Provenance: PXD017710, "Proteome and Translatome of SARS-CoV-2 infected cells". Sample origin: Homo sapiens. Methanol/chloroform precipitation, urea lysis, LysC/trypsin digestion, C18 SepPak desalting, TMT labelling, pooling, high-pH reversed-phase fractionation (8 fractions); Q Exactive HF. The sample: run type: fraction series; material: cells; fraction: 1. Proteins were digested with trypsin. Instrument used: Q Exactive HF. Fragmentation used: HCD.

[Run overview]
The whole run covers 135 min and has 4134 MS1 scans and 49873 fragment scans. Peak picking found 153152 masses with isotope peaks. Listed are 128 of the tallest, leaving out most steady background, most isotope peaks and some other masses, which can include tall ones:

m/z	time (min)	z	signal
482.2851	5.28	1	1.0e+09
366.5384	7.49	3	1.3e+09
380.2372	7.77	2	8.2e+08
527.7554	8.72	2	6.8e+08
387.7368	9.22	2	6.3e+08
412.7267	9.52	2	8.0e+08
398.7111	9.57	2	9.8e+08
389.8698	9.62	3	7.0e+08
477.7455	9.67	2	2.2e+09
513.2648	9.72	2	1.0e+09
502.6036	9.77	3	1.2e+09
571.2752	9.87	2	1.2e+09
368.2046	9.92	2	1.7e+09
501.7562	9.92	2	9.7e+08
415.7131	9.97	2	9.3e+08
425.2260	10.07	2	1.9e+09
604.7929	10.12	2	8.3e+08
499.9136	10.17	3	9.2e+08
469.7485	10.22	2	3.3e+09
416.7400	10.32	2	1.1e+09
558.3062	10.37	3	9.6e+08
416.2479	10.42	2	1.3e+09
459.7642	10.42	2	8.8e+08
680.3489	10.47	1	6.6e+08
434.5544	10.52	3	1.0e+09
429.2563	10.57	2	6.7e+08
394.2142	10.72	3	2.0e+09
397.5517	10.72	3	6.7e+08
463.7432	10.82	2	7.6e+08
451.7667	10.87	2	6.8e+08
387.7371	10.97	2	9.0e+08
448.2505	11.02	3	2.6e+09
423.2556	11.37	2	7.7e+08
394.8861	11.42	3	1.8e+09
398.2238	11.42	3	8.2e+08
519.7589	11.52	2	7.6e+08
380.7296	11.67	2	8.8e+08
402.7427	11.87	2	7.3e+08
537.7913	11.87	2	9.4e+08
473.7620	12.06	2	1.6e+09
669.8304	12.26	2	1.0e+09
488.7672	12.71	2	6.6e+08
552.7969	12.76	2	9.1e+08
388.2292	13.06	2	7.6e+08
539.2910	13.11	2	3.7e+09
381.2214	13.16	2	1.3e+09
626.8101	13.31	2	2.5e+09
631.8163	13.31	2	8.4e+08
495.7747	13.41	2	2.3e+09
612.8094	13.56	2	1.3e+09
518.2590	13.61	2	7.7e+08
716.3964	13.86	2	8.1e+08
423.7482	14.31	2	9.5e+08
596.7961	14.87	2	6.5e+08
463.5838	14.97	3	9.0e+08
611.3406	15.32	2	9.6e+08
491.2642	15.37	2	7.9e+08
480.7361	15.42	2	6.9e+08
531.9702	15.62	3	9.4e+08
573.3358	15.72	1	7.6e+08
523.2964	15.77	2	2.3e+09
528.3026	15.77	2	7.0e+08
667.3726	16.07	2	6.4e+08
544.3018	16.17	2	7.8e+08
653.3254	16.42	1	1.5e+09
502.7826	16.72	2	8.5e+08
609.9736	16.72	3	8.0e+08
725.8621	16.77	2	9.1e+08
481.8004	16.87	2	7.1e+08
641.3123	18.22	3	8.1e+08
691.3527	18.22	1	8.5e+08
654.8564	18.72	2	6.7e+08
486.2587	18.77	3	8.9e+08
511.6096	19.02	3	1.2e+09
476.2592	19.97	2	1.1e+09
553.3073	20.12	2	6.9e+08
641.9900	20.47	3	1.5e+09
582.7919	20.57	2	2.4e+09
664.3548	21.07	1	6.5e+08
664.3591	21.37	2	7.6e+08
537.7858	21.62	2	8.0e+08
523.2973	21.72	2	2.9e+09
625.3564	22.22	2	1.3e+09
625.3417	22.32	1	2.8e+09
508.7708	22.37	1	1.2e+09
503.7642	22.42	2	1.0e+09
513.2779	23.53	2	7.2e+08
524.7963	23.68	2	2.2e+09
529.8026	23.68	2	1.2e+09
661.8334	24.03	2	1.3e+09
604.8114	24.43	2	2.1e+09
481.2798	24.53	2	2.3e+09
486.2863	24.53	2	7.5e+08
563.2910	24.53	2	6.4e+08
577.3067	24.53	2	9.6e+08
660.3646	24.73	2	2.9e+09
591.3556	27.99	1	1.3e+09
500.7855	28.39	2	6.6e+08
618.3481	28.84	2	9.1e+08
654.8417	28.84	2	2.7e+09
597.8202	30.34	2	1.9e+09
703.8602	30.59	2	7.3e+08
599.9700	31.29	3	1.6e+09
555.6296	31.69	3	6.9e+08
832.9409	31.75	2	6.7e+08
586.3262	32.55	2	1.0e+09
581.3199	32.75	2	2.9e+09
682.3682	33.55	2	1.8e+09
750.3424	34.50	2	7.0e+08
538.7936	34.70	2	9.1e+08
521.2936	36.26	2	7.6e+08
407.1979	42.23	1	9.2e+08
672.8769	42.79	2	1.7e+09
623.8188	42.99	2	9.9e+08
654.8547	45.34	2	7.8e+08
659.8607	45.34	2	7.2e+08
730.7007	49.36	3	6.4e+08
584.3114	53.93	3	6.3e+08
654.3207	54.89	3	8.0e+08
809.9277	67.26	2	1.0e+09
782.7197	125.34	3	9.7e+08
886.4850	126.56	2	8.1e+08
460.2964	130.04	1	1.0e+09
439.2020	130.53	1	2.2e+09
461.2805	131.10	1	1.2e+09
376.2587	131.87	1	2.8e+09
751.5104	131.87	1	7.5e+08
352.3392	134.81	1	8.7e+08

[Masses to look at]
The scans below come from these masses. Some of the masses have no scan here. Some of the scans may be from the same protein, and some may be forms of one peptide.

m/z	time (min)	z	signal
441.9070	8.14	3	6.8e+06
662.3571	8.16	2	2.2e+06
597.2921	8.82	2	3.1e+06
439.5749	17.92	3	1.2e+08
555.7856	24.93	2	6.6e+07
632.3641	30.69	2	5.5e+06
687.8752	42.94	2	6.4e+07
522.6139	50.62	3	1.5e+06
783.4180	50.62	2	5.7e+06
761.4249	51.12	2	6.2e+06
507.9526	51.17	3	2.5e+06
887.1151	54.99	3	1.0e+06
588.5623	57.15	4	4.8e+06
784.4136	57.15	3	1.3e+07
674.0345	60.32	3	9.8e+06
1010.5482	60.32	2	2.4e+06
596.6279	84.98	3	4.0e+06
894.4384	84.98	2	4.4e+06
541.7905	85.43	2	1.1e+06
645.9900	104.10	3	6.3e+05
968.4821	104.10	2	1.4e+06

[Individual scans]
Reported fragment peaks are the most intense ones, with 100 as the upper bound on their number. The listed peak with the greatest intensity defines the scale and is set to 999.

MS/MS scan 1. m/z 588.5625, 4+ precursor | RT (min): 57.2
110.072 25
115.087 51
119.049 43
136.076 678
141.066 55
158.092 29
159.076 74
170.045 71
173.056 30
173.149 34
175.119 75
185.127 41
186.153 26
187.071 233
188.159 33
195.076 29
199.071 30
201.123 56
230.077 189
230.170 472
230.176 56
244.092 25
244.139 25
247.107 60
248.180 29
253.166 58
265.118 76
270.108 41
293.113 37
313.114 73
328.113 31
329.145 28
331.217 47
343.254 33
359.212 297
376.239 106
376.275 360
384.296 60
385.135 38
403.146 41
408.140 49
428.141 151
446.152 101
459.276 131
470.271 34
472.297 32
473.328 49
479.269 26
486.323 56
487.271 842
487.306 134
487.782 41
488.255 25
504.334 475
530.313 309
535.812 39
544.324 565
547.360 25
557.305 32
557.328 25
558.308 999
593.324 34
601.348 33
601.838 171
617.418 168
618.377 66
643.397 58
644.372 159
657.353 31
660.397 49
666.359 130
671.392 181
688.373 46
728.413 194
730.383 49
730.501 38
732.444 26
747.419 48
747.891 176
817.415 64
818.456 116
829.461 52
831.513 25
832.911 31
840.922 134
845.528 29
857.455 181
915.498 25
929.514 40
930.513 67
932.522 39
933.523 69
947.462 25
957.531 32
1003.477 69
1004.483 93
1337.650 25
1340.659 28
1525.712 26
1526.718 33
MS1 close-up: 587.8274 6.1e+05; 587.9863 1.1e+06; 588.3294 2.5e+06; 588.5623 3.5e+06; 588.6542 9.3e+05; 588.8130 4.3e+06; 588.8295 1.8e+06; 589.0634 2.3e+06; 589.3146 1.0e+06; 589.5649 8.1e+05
Ions assigned: 136.076 = imm Y | 159.076 = internal-GE-CO | 185.127 = internal-AI | 187.071 = internal-GE | 230.170 = cleaved tag | 244.092 = internal-EN | 265.118 = internal-EY-CO | 293.113 = internal-EY | 331.217 = a1 | 359.212 = b1 | 376.275 = y1 | 408.140 = internal-YED | 459.276 = a2 | 470.271 = internal-LRAE | 479.269 = y6-NH3++ | 486.323 = y2-H2O | 487.271 = b2 | 487.306 = y2-NH3 | 487.782 = y6++ | 504.334 = y2 | 530.313 = a3 | 535.812 = y7-NH3++ | 544.324 = y7++ | 558.308 = b3 | 593.324 = y8-NH3++ | 601.348 = y3-NH3 | 601.838 = y8++ | 618.377 = y3 | 643.397 = a4 | 657.353 = y9-H2O++ | 666.359 = y9++ | 671.392 = b4 | 728.413 = b5 | 747.419 = y4 | 747.891 = y10++ | 818.456 = y5 | 829.461 = a6 | 840.922 = y12++ | 857.455 = b6 | 957.531 = y6-NH3
Proposed peptide: (tmt)-EQAIGEYEDLRAENQK(tmt), 0.99
Source protein: Shootin-1 (SHTN1, A0MZ66)

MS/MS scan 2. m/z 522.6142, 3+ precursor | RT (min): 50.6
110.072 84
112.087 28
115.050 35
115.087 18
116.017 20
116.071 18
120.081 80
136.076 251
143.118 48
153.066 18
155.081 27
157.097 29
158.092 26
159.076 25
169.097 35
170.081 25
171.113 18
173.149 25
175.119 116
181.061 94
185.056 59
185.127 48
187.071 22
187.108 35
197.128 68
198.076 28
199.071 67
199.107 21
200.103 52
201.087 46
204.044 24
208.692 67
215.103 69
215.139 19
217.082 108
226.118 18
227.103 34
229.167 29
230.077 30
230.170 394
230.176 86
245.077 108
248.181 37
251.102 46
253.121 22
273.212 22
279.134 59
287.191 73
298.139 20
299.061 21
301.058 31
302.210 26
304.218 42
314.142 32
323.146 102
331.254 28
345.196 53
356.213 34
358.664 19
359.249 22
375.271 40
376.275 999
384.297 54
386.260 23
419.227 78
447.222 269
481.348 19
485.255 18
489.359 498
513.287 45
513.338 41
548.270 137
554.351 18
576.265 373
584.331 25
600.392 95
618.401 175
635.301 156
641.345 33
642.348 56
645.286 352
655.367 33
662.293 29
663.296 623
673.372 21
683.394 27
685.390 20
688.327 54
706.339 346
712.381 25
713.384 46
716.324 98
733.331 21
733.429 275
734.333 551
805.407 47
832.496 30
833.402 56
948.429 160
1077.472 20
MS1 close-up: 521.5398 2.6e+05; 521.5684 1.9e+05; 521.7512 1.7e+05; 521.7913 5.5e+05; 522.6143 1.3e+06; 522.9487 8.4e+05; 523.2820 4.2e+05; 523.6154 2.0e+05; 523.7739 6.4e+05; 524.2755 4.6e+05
Ions assigned: 143.118 = internal-AV-CO | 159.076 = internal-SA | 171.113 = internal-AV | 187.108 = internal-VD-CO | 199.071 = internal-ES-H2O | 215.103 = internal-VD | 217.082 = internal-ES | 230.170 = cleaved tag | 245.077 = internal-DE | 287.191 = b1 | 359.249 = y1-NH3 | 376.275 = y1 | 419.227 = a2 | 447.222 = b2 | 489.359 = y2 | 548.270 = a3 | 576.265 = b3 | 600.392 = y3-H2O | 618.401 = y3 | 635.301 = a4 | 645.286 = b4-H2O | 663.296 = b4 | 706.339 = a5 | 716.324 = b5-H2O | 733.429 = y4 | 734.333 = b5 | 805.407 = a6 | 832.496 = y5 | 833.402 = b6 | 948.429 = b7 | 1077.472 = b8
Proposed peptide: (tmt)-GC(cam)ESAVDELK(tmt), 0.99
Source protein: Shootin-1 (SHTN1, A0MZ66)

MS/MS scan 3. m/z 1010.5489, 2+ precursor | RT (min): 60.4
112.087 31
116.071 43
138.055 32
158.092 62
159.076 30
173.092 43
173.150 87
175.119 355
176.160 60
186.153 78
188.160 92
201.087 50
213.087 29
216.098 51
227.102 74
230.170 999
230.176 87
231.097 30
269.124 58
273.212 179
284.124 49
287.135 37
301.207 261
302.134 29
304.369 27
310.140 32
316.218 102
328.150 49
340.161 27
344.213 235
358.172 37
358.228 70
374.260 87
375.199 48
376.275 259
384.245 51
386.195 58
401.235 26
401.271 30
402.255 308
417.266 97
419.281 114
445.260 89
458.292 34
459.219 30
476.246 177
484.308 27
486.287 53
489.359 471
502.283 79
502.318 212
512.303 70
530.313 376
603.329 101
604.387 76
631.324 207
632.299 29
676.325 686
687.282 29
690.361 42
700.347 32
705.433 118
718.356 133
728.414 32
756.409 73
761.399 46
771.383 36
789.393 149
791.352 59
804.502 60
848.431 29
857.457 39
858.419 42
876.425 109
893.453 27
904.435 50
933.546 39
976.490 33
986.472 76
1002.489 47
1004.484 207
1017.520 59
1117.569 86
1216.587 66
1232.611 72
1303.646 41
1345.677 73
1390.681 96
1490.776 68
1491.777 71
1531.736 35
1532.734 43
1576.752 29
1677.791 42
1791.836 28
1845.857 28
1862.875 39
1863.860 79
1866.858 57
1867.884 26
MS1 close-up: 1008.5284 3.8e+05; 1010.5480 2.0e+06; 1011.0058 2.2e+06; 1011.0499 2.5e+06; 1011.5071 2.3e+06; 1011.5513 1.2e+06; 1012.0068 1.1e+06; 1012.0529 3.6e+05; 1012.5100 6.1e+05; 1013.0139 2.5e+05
Ions assigned: 230.170 = cleaved tag | 273.212 = a1 | 301.207 = b1 | 310.140 = internal-PET-H2O | 328.150 = internal-PET | 374.260 = a2 | 376.275 = y1 | 384.245 = b2-H2O | 402.255 = b2 | 489.359 = y2 | 502.318 = a3 | 512.303 = b3-H2O | 530.313 = b3 | 604.387 = y3 | 687.282 = internal-PETTEE | 705.433 = y4 | 728.414 = a5 | 756.409 = b5 | 804.502 = y5 | 857.457 = b6 | 933.546 = y6 | 1216.587 = b9 | 1490.776 = y11 | 1491.777 = y11 13C | 1531.736 = b12 | 1532.734 = b12 13C
Proposed peptide: (tmt)-ATQPETTEEVTDLK(tmt), 0.99
Source protein: Shootin-1 (SHTN1, A0MZ66)

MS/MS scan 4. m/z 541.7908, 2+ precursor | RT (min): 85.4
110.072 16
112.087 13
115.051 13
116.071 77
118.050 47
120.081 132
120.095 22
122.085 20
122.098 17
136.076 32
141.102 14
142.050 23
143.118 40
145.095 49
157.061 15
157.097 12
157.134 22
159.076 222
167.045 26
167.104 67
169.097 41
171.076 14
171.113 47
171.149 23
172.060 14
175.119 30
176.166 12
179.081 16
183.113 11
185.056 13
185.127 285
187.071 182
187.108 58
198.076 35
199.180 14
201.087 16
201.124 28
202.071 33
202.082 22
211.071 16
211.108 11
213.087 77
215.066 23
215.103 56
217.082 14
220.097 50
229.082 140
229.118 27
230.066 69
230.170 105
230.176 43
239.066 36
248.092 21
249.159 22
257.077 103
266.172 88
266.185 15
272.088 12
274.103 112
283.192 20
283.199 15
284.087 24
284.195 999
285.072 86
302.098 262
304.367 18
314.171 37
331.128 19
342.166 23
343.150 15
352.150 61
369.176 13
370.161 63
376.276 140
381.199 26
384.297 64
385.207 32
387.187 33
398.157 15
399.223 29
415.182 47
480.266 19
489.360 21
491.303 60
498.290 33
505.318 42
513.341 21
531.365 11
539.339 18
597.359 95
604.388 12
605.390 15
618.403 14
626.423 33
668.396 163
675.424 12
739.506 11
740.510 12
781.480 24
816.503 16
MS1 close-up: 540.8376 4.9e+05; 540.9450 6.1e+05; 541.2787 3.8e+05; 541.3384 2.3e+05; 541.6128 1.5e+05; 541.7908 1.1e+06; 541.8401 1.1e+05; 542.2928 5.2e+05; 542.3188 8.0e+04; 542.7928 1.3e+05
Ions assigned: no assignments
Proposed peptide: no peptide assigned

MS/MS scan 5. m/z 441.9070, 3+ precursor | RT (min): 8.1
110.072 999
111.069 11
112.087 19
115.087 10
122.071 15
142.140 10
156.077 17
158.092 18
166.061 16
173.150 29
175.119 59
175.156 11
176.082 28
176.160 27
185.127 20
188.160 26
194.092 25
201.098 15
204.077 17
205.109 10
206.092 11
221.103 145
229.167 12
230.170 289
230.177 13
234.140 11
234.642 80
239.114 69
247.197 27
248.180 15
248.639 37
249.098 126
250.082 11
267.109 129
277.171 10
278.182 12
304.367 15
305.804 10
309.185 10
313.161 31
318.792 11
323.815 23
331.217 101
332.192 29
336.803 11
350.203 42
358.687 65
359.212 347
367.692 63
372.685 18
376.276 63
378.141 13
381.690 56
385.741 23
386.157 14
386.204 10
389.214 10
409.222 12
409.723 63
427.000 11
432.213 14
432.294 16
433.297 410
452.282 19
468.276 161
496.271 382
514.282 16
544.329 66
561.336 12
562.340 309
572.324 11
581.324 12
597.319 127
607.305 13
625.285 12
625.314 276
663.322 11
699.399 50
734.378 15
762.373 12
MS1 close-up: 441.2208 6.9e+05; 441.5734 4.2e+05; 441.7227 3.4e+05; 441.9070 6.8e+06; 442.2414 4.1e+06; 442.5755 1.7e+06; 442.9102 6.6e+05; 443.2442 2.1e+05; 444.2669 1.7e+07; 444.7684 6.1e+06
Ions assigned: 110.072 = imm H | 230.170 = cleaved tag | 239.114 = internal-HE-CO | 248.639 = b2++ | 249.098 = internal-HE-H2O | 267.109 = internal-HE | 313.161 = b3++ | 331.217 = a1 | 350.203 = y4++ | 359.212 = b1 | 372.685 = b4-H2O++ | 376.276 = y1 | 381.690 = b4++ | 433.297 = y2 | 468.276 = a2 | 496.271 = b2 | 544.329 = y3-H2O | 562.340 = y3 | 597.319 = a3 | 607.305 = b3-H2O | 625.314 = b3 | 699.399 = y4 | 734.378 = a4 | 762.373 = b4
Proposed peptide: (tmt)-EHEHEGK(tmt), 0.99
Source protein: SNW domain-containing protein 1 (SNW1, Q13573)

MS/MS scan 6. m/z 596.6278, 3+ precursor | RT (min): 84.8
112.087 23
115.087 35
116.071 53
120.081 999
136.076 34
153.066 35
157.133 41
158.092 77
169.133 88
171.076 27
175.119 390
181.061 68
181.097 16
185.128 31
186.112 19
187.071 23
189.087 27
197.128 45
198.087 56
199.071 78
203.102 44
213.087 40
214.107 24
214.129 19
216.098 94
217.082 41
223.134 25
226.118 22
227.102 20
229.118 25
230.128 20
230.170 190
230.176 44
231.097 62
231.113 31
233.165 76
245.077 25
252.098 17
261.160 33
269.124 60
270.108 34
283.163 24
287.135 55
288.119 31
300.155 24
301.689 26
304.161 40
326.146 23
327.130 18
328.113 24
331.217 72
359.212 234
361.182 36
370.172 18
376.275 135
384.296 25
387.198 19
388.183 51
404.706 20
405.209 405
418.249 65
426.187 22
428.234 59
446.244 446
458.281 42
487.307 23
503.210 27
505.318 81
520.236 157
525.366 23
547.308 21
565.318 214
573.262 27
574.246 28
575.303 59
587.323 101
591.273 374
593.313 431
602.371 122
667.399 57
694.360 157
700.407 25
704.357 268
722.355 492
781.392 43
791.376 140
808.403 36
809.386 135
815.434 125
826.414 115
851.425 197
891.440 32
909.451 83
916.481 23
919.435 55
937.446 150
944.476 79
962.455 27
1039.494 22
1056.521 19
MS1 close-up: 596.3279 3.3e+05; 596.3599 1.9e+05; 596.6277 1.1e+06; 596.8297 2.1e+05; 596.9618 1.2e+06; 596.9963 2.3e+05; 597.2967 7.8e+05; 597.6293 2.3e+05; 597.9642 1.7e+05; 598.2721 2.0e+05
Ions assigned: 112.087 = imm R-NH3 | 120.081 = imm F | 157.133 = internal-LA-CO | 158.092 = y1-NH3 | 175.119 = y1 | 185.128 = internal-LA | 187.071 = internal-AD | 189.087 = internal-ES-CO | 198.087 = internal-SQ-H2O | 199.071 = internal-ES-H2O | 203.102 = internal-TE-CO | 213.087 = internal-TE-H2O | 216.098 = internal-SQ | 217.082 = internal-ES | 230.170 = cleaved tag | 231.097 = internal-TE | 233.165 = internal-FL-CO | 261.160 = internal-FL | 270.108 = internal-ADT-H2O | 287.135 = y2-NH3 | 288.119 = internal-ADT | 300.155 = internal-LAD | 304.161 = y2 | 331.217 = a1 | 359.212 = b1 | 387.198 = y3-H2O | 388.183 = y3-NH3 | 405.209 = y3 | 418.249 = a2 | 428.234 = b2-H2O | 446.244 = b2 | 503.210 = y4-NH3 | 520.236 = y4 | 565.318 = a3 | 573.262 = y5-H2O | 574.246 = y5-NH3 | 575.303 = b3-H2O | 591.273 = y5 | 593.313 = b3 | 694.360 = a4 | 704.357 = y6 | 722.355 = b4 | 781.392 = a5 | 791.376 = b5-H2O | 809.386 = b5 | 851.425 = y7 | 909.451 = a6 | 919.435 = b6-H2O | 937.446 = b6 | 962.455 = y8-NH3
Proposed peptide: (tmt)-ESFESQFLADTER, 0.99
Source protein: Cullin-1 (CUL1, Q13616)

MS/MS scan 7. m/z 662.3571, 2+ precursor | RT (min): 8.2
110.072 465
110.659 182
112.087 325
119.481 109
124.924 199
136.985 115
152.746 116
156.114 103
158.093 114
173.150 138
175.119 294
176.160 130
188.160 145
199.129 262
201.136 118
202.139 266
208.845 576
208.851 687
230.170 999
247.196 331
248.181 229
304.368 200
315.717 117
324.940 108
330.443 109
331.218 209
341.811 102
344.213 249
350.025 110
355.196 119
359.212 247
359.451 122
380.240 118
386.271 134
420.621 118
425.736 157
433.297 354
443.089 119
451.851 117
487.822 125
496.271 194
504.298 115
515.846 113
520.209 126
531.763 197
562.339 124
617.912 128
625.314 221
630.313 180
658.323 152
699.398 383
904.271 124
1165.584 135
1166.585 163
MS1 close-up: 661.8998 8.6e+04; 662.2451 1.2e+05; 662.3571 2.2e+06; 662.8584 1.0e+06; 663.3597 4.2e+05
Same neutral mass as scan 5, at another charge and at about the same time. Recurring here: that scan's b1, b2, b3, y2, y3 and y4.
Ions assigned: 110.072 = imm H | 230.170 = cleaved tag | 331.218 = a1 | 359.212 = b1 | 433.297 = y2 | 496.271 = b2 | 562.339 = y3 | 625.314 = b3 | 699.398 = y4
Proposed peptide: (tmt)-EHEHEGK(tmt), 0.95
Source protein: SNW domain-containing protein 1 (SNW1, Q13573)

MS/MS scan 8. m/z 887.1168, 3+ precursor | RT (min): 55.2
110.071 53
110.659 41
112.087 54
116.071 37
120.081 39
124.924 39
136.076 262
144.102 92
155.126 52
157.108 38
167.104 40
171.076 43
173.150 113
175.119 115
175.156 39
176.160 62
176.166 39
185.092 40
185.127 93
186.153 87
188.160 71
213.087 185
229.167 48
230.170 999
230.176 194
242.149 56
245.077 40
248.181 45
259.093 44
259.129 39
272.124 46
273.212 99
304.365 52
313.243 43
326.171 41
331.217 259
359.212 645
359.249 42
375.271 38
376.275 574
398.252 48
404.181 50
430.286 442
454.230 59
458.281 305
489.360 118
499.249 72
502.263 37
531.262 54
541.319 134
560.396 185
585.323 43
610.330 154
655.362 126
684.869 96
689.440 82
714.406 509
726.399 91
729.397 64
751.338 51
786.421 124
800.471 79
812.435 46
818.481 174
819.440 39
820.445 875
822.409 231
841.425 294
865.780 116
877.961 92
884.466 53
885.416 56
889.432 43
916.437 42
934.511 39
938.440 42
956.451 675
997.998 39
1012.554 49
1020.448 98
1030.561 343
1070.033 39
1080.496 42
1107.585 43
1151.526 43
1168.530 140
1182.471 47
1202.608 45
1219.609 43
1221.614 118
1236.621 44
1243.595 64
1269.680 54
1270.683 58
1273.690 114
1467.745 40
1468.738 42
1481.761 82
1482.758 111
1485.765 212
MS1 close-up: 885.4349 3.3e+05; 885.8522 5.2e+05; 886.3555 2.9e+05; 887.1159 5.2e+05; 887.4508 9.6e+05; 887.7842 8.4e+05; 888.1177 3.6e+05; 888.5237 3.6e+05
Ions assigned: 112.087 = imm R-NH3 | 230.170 = cleaved tag | 326.171 = internal-PDL | 331.217 = a1 | 359.212 = b1 | 359.249 = y1-NH3 | 376.275 = y1 | 398.252 = internal-LQR | 430.286 = a2 | 454.230 = internal-PDLQ | 458.281 = b2 | 489.360 = y2 | 541.319 = b3-CH4SO | 560.396 = y3 | 585.323 = y8-NH3++ | 610.330 = internal-PDLQR | 655.362 = b4-CH4SO | 689.440 = y4 | 714.406 = y10++ | 726.399 = b5-CH4SO | 800.471 = y5-H2O | 818.481 = y5 | 820.445 = y12++ | 841.425 = b6-CH4SO | 865.780 = precursor-CH4SO+++ | 877.961 = y13++ | 956.451 = b7-CH4SO | 1012.554 = y7-H2O | 1020.448 = b7 | 1030.561 = y7 | 1168.530 = b9-CH4SO
Proposed peptide: (tmt)-EVM(ox)NADDPDLQRPDEEAIK(tmt), 0.99
Source protein: SNW domain-containing protein 1 (SNW1, Q13573)

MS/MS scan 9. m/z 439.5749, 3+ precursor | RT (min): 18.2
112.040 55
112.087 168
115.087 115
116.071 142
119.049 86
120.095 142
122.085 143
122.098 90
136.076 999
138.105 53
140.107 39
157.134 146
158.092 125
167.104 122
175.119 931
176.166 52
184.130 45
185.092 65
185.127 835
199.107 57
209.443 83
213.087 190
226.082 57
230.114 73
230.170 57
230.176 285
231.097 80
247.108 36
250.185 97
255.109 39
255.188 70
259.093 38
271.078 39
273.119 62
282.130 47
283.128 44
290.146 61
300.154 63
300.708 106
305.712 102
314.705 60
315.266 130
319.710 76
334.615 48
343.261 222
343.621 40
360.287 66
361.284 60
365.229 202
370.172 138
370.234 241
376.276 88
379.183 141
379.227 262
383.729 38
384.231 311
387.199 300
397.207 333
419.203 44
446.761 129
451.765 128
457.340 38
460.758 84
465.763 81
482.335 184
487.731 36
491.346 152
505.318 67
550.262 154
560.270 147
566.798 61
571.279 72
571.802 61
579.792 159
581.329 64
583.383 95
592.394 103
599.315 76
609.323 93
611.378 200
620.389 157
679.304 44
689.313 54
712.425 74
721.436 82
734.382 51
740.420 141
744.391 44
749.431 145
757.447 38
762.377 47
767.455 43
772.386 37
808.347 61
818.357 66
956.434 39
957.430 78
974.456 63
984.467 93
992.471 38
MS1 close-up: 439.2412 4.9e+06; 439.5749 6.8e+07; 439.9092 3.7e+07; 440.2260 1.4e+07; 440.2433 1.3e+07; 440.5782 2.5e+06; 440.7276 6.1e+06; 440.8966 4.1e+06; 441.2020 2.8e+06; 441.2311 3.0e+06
Ions assigned: no assignments
Proposed peptide: none found

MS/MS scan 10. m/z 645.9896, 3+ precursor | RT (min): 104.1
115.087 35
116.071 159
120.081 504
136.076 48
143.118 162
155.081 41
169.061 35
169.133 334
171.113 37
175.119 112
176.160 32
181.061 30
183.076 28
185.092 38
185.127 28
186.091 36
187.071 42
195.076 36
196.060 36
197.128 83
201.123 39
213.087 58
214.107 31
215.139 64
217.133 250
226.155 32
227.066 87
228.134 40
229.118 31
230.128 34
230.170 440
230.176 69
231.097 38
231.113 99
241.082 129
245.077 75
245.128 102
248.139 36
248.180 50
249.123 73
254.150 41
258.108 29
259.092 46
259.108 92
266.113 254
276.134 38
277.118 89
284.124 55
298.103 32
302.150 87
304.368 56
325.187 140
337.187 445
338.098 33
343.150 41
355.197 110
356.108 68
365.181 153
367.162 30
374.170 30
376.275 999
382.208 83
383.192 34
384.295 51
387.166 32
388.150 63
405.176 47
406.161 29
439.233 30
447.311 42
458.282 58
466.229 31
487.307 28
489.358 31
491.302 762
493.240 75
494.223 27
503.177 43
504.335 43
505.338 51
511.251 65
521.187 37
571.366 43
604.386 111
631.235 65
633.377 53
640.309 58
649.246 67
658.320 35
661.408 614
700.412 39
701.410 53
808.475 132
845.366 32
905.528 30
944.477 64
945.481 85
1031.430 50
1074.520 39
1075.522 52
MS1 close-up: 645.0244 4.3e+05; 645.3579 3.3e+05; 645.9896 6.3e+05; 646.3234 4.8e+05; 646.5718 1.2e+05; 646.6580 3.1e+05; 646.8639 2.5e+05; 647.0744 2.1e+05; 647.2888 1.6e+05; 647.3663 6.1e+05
Ions assigned: 120.081 = imm F | 143.118 = internal-GL-CO | 155.081 = internal-GP | 169.061 = b2-H2O | 169.133 = internal-PV-CO | 171.113 = internal-GL | 185.092 = internal-DP-CO | 187.071 = b2 | 197.128 = internal-PV | 201.123 = internal-LD-CO | 213.087 = internal-DP | 217.133 = internal-PF-CO | 227.066 = internal-ED-H2O | 228.134 = internal-VQ | 229.118 = internal-LD | 230.170 = cleaved tag | 231.097 = internal-EE-CO | 241.082 = internal-EE-H2O | 245.077 = internal-ED | 245.128 = internal-PF | 248.139 = internal-QF-CO | 249.123 = internal-FE-CO | 254.150 = internal-GPV | 259.092 = internal-EE | 259.108 = internal-FE-H2O | 266.113 = b3-H2O | 276.134 = internal-QF | 277.118 = internal-FE | 284.124 = b3 | 302.150 = internal-PFG | 325.187 = internal-PVQ | 355.197 = a4 | 365.181 = b4-H2O | 376.275 = y1 | 382.208 = internal-GPVQ | 383.192 = b4 | 387.166 = internal-QFE-H2O | 388.150 = internal-FEE-H2O | 405.176 = internal-QFE | 406.161 = internal-FEE | 491.302 = y2 | 493.240 = b5-H2O | 494.223 = b5-NH3 | 511.251 = b5 | 521.187 = internal-FEED | 604.386 = y3 | 640.309 = precursor-NH3+++ | 658.320 = b6 | 661.408 = y4 | 808.475 = y5 | 905.528 = y6 | 1031.430 = b9
Proposed peptide: EGPVQFEEDPFGLDK(tmt), 0.99
Source protein: SNW domain-containing protein 1 (SNW1, Q13573)

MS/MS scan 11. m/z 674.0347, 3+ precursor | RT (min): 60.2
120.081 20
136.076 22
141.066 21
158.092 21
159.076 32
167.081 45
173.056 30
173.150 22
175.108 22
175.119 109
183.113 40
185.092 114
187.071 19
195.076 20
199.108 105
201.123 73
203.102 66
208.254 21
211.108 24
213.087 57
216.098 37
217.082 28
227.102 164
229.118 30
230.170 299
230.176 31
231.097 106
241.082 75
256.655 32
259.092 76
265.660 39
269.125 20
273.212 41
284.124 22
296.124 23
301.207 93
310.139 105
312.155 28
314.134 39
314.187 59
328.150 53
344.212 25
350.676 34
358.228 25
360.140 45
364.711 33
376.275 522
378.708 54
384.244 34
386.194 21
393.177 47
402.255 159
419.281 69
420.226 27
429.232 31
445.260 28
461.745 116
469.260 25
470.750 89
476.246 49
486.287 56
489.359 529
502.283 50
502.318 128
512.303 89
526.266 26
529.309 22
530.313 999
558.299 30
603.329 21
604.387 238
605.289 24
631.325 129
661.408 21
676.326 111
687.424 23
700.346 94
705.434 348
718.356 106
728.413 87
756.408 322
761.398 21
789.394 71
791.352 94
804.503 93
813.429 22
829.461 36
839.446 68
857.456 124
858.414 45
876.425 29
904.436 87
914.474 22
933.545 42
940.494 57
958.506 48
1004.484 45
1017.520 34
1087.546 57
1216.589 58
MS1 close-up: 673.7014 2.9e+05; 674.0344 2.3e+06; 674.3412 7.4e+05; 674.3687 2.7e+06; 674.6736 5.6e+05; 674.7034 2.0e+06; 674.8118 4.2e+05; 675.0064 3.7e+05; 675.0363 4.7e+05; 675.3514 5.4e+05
The same neutral mass as scan 3, at another charge and at about the same time. Shared peaks include that scan's b6, b9, y1, y2, y3, y4, y5 and y6.
Ions assigned: 175.108 = internal-TT-CO | 183.113 = internal-VT-H2O | 185.092 = internal-TT-H2O | 199.108 = internal-PE-CO | 201.123 = internal-VT | 203.102 = internal-TT | 211.108 = internal-EV-H2O | 213.087 = internal-ET-H2O | 217.082 = internal-TD | 227.102 = internal-PE | 229.118 = internal-EV | 230.170 = cleaved tag | 231.097 = internal-ET | 241.082 = internal-EE-H2O | 259.092 = internal-EE | 273.212 = a1 | 301.207 = b1 | 310.139 = internal-PET-H2O | 328.150 = internal-PET | 344.212 = y4-H2O++ | 360.140 = internal-TEE | 376.275 = y1 | 384.244 = b2-H2O | 402.255 = b2 | 429.232 = internal-VTDL | 489.359 = y2 | 502.318 = a3 | 512.303 = b3-H2O | 530.313 = b3 | 604.387 = y3 | 687.424 = y4-H2O | 705.434 = y4 | 728.413 = a5 | 756.408 = b5 | 804.503 = y5 | 829.461 = a6 | 839.446 = b6-H2O | 857.456 = b6 | 933.545 = y6 | 940.494 = b7-H2O | 958.506 = b7 | 1087.546 = b8 | 1216.589 = b9
Proposed peptide: (tmt)-ATQPETTEEVTDLK(tmt), 0.99
Source protein: Shootin-1 (SHTN1, A0MZ66)

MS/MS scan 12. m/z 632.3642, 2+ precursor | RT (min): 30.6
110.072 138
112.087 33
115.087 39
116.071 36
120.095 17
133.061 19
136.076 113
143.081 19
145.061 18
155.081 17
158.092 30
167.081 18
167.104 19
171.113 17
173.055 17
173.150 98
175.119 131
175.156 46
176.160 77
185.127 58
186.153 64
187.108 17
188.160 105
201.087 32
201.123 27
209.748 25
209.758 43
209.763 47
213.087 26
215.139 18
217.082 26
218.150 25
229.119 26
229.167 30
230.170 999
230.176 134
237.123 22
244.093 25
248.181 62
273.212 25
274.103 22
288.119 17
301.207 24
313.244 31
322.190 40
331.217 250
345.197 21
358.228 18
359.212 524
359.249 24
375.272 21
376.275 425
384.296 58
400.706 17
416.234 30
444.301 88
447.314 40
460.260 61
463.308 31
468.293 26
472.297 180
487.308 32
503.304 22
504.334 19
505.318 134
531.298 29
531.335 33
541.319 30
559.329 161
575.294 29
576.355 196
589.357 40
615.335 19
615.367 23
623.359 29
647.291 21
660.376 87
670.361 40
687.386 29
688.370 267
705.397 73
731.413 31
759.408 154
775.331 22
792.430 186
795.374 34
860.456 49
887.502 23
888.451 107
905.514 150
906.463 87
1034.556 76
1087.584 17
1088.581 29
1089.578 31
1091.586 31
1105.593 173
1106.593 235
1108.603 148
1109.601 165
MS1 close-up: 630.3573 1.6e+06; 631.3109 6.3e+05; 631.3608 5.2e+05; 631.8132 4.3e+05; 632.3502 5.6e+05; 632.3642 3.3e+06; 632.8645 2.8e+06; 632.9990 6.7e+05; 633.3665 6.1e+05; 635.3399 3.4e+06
Ions assigned: 201.087 = internal-EA | 201.123 = internal-LS | 217.082 = internal-SE | 230.170 = cleaved tag | 288.119 = internal-SEA | 331.217 = a1 | 359.212 = b1 | 359.249 = y1-NH3 | 376.275 = y1 | 444.301 = a2 | 472.297 = b2 | 487.308 = y2-H2O | 505.318 = y2 | 531.335 = a3 | 541.319 = b3-H2O | 559.329 = b3 | 576.355 = y3 | 623.359 = precursor-H2O++ | 660.376 = a4 | 670.361 = b4-H2O | 687.386 = y4-H2O | 688.370 = b4 | 705.397 = y4 | 731.413 = a5 | 759.408 = b5 | 792.430 = y5 | 860.456 = a6 | 887.502 = y6-H2O | 888.451 = b6 | 905.514 = y6
Proposed peptide: (tmt)-ELSEAEK(tmt), 0.99
Source protein: Protein O-GlcNAcase (OGA, O60502)

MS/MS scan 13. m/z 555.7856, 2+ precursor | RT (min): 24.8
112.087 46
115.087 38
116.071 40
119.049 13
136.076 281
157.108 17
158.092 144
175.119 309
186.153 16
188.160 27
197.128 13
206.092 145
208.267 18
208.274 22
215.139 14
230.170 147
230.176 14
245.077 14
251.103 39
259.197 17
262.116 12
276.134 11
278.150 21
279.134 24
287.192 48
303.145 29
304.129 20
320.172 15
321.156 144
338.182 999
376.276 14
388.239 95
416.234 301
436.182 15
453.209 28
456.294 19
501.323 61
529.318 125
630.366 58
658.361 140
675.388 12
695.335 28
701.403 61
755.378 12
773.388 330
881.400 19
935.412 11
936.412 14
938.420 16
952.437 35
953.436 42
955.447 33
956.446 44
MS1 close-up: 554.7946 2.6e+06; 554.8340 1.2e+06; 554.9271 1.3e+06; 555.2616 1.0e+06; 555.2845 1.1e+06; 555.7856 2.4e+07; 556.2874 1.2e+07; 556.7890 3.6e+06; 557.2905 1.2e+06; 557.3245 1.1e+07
Ions assigned: 112.087 = imm R-NH3 | 136.076 = imm Y | 157.108 = y1-H2O | 158.092 = y1-NH3 | 175.119 = y1 | 230.170 = cleaved tag | 245.077 = internal-ED | 259.197 = a1 | 287.192 = b1 | 320.172 = y2-H2O | 321.156 = y2-NH3 | 338.182 = y2 | 388.239 = a2 | 416.234 = b2 | 436.182 = y3-NH3 | 453.209 = y3 | 501.323 = a3 | 529.318 = b3 | 630.366 = a4 | 658.361 = b4 | 695.335 = y5 | 755.378 = b5-H2O | 773.388 = b5
Proposed peptide: (tmt)-GEIEDYR, 0.99
Source protein: Polyribonucleotide nucleotidyltransferase 1, mitochondrial (PNPT1, Q8TCS8)

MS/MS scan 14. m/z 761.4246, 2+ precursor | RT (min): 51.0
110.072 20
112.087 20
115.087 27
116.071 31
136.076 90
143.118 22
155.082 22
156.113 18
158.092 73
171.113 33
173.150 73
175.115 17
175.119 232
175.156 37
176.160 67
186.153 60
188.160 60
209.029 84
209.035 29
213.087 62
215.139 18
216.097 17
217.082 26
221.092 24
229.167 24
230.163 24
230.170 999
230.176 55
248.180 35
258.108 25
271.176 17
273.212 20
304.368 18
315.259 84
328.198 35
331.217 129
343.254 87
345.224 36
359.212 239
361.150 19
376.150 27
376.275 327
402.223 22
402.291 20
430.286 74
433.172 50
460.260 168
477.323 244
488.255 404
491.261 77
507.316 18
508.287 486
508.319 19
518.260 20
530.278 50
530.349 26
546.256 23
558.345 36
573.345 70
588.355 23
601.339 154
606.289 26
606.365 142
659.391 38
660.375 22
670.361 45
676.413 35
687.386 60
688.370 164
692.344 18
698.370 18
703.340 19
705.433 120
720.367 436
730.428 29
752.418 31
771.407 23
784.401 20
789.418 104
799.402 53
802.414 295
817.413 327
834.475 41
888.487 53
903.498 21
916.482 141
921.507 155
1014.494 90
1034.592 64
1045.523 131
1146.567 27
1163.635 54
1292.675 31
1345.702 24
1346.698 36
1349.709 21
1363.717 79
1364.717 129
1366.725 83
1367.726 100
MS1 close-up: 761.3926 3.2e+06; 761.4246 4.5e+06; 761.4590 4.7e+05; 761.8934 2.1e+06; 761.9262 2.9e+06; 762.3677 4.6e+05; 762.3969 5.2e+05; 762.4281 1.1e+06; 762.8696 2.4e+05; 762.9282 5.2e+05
Ions assigned: 230.170 = cleaved tag | 331.217 = a1 | 359.212 = b1 | 376.275 = y1 | 460.260 = a2 | 477.323 = y2 | 488.255 = b2 | 573.345 = a3 | 588.355 = y3-H2O | 601.339 = b3 | 606.365 = y3 | 660.375 = a4 | 670.361 = b4-H2O | 688.370 = b4 | 705.433 = y4 | 752.418 = precursor-H2O++ | 789.418 = a5 | 799.402 = b5-H2O | 817.413 = b5 | 834.475 = y5 | 888.487 = a6 | 903.498 = y6-H2O | 916.482 = b6 | 921.507 = y6 | 1034.592 = y7 | 1045.523 = b7 | 1146.567 = b8 | 1163.635 = y8
Proposed peptide: (tmt)-EELSEVETK(tmt), 0.99
Source protein: Early endosome antigen 1 (EEA1, Q15075)
Apparently also in the isolation window: (tmt)-LSQEDPDYGIR (2+), giving 175.119 = y1 | 345.224 = y3 | 430.286 = b2 | 508.287 = y4 | 558.345 = b3 | 687.386 = b4 | 720.367 = y6 | 802.414 = b5 | 1014.494 = b7

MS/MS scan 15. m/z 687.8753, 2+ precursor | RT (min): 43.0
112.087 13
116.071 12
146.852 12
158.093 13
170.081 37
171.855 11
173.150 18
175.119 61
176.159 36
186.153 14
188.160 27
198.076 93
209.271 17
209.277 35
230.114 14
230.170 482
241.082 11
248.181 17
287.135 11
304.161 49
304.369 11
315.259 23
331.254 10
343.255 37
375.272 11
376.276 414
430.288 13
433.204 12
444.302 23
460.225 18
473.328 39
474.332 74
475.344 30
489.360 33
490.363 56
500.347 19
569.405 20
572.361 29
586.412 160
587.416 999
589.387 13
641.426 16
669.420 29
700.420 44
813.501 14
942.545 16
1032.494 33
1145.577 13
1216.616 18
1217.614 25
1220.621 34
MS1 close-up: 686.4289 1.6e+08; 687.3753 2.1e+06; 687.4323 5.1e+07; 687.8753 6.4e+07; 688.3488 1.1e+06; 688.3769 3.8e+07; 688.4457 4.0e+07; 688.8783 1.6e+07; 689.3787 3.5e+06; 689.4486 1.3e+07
Ions assigned: 112.087 = imm R-NH3 | 158.093 = y1-NH3 | 175.119 = y1 | 230.170 = cleaved tag | 287.135 = y2-NH3 | 304.161 = y2 | 315.259 = a1 | 343.255 = b1 | 433.204 = y3 | 444.302 = b2 | 572.361 = b3 | 700.420 = b4 | 813.501 = b5 | 942.545 = b6 | 1032.494 = y8
Proposed peptide: (tmt)-LTQQLEEER, 0.90
Source protein: Shootin-1 (SHTN1, A0MZ66)

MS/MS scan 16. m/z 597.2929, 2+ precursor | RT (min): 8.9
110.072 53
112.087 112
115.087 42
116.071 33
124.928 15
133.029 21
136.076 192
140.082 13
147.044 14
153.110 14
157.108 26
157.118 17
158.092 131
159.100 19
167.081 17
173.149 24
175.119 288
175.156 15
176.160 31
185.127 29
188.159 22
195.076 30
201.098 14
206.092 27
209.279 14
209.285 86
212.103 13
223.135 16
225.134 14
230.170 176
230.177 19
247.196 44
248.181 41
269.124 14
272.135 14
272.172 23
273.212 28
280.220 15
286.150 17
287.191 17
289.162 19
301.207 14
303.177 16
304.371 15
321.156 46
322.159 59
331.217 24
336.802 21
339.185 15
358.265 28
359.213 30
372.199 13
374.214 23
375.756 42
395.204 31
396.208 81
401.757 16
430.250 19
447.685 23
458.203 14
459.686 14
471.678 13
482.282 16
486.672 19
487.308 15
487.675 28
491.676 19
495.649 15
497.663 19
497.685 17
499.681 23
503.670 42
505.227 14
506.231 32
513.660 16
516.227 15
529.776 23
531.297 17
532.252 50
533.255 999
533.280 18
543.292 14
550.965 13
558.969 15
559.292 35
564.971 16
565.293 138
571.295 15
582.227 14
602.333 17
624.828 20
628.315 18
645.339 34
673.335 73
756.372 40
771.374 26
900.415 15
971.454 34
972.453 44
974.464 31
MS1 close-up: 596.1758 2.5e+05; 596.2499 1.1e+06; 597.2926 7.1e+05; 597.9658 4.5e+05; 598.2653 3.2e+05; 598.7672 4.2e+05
Ions assigned: 112.087 = imm R-NH3 | 157.108 = y1-H2O | 158.092 = y1-NH3 | 175.119 = y1 | 230.170 = cleaved tag | 286.150 = y2-NH3 | 303.177 = y2 | 331.217 = a1 | 359.213 = b1 | 374.214 = y3 | 430.250 = b2 | 531.297 = a3 | 559.292 = b3 | 565.293 = precursor-CH4SO++ | 571.295 = y5-CH4SO | 645.339 = a4 | 673.335 = b4 | 756.372 = b5-CH4SO | 771.374 = y7-CH4SO
Proposed peptide: (tmt)-EAENM(ox)AQR, 0.99
Source protein: Tuftelin-interacting protein 11 (TFIP11, Q9UBB9)

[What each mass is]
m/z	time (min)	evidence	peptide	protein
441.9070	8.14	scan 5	(tmt)-EHEHEGK(tmt)	SNW1
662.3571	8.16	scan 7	(tmt)-EHEHEGK(tmt)	SNW1
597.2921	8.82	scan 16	(tmt)-EAENM(ox)AQR	TFIP11
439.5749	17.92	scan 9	unassigned	-
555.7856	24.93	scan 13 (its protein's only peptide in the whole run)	(tmt)-GEIEDYR	PNPT1 (rests on one peptide)
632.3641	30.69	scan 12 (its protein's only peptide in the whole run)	(tmt)-ELSEAEK(tmt)	OGA (rests on one peptide)
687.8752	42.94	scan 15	(tmt)-LTQQLEEER	SHTN1
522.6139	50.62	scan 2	(tmt)-GC(cam)ESAVDELK(tmt)	SHTN1
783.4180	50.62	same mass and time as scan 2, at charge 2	(tmt)-GC(cam)ESAVDELK(tmt)	SHTN1
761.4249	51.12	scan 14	(tmt)-EELSEVETK(tmt)	EEA1
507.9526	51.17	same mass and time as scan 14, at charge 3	(tmt)-EELSEVETK(tmt)	EEA1
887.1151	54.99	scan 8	(tmt)-EVM(ox)NADDPDLQRPDEEAIK(tmt)	SNW1
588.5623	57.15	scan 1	(tmt)-EQAIGEYEDLRAENQK(tmt)	SHTN1
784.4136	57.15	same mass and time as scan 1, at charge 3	(tmt)-EQAIGEYEDLRAENQK(tmt)	SHTN1
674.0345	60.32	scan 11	(tmt)-ATQPETTEEVTDLK(tmt)	SHTN1
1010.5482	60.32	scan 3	(tmt)-ATQPETTEEVTDLK(tmt)	SHTN1
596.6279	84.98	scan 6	(tmt)-ESFESQFLADTER	CUL1
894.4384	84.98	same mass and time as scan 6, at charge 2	(tmt)-ESFESQFLADTER	CUL1
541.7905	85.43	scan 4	unassigned	-
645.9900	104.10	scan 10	EGPVQFEEDPFGLDK(tmt)	SNW1
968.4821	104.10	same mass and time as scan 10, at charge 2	EGPVQFEEDPFGLDK(tmt)	SNW1

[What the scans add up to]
- Scans 1, 2, 3, 11 and 15: 4 peptides of Shootin-1 (SHTN1, A0MZ66). These scans cover residues 18-33, 272-280, 393-406 and 441-450 of its 631 residues.
- Scans 5, 7, 8 and 10: 3 peptides of SNW domain-containing protein 1 (SNW1, Q13573). These scans cover residues 123-141, 489-503 and 525-531 of its 536 residues.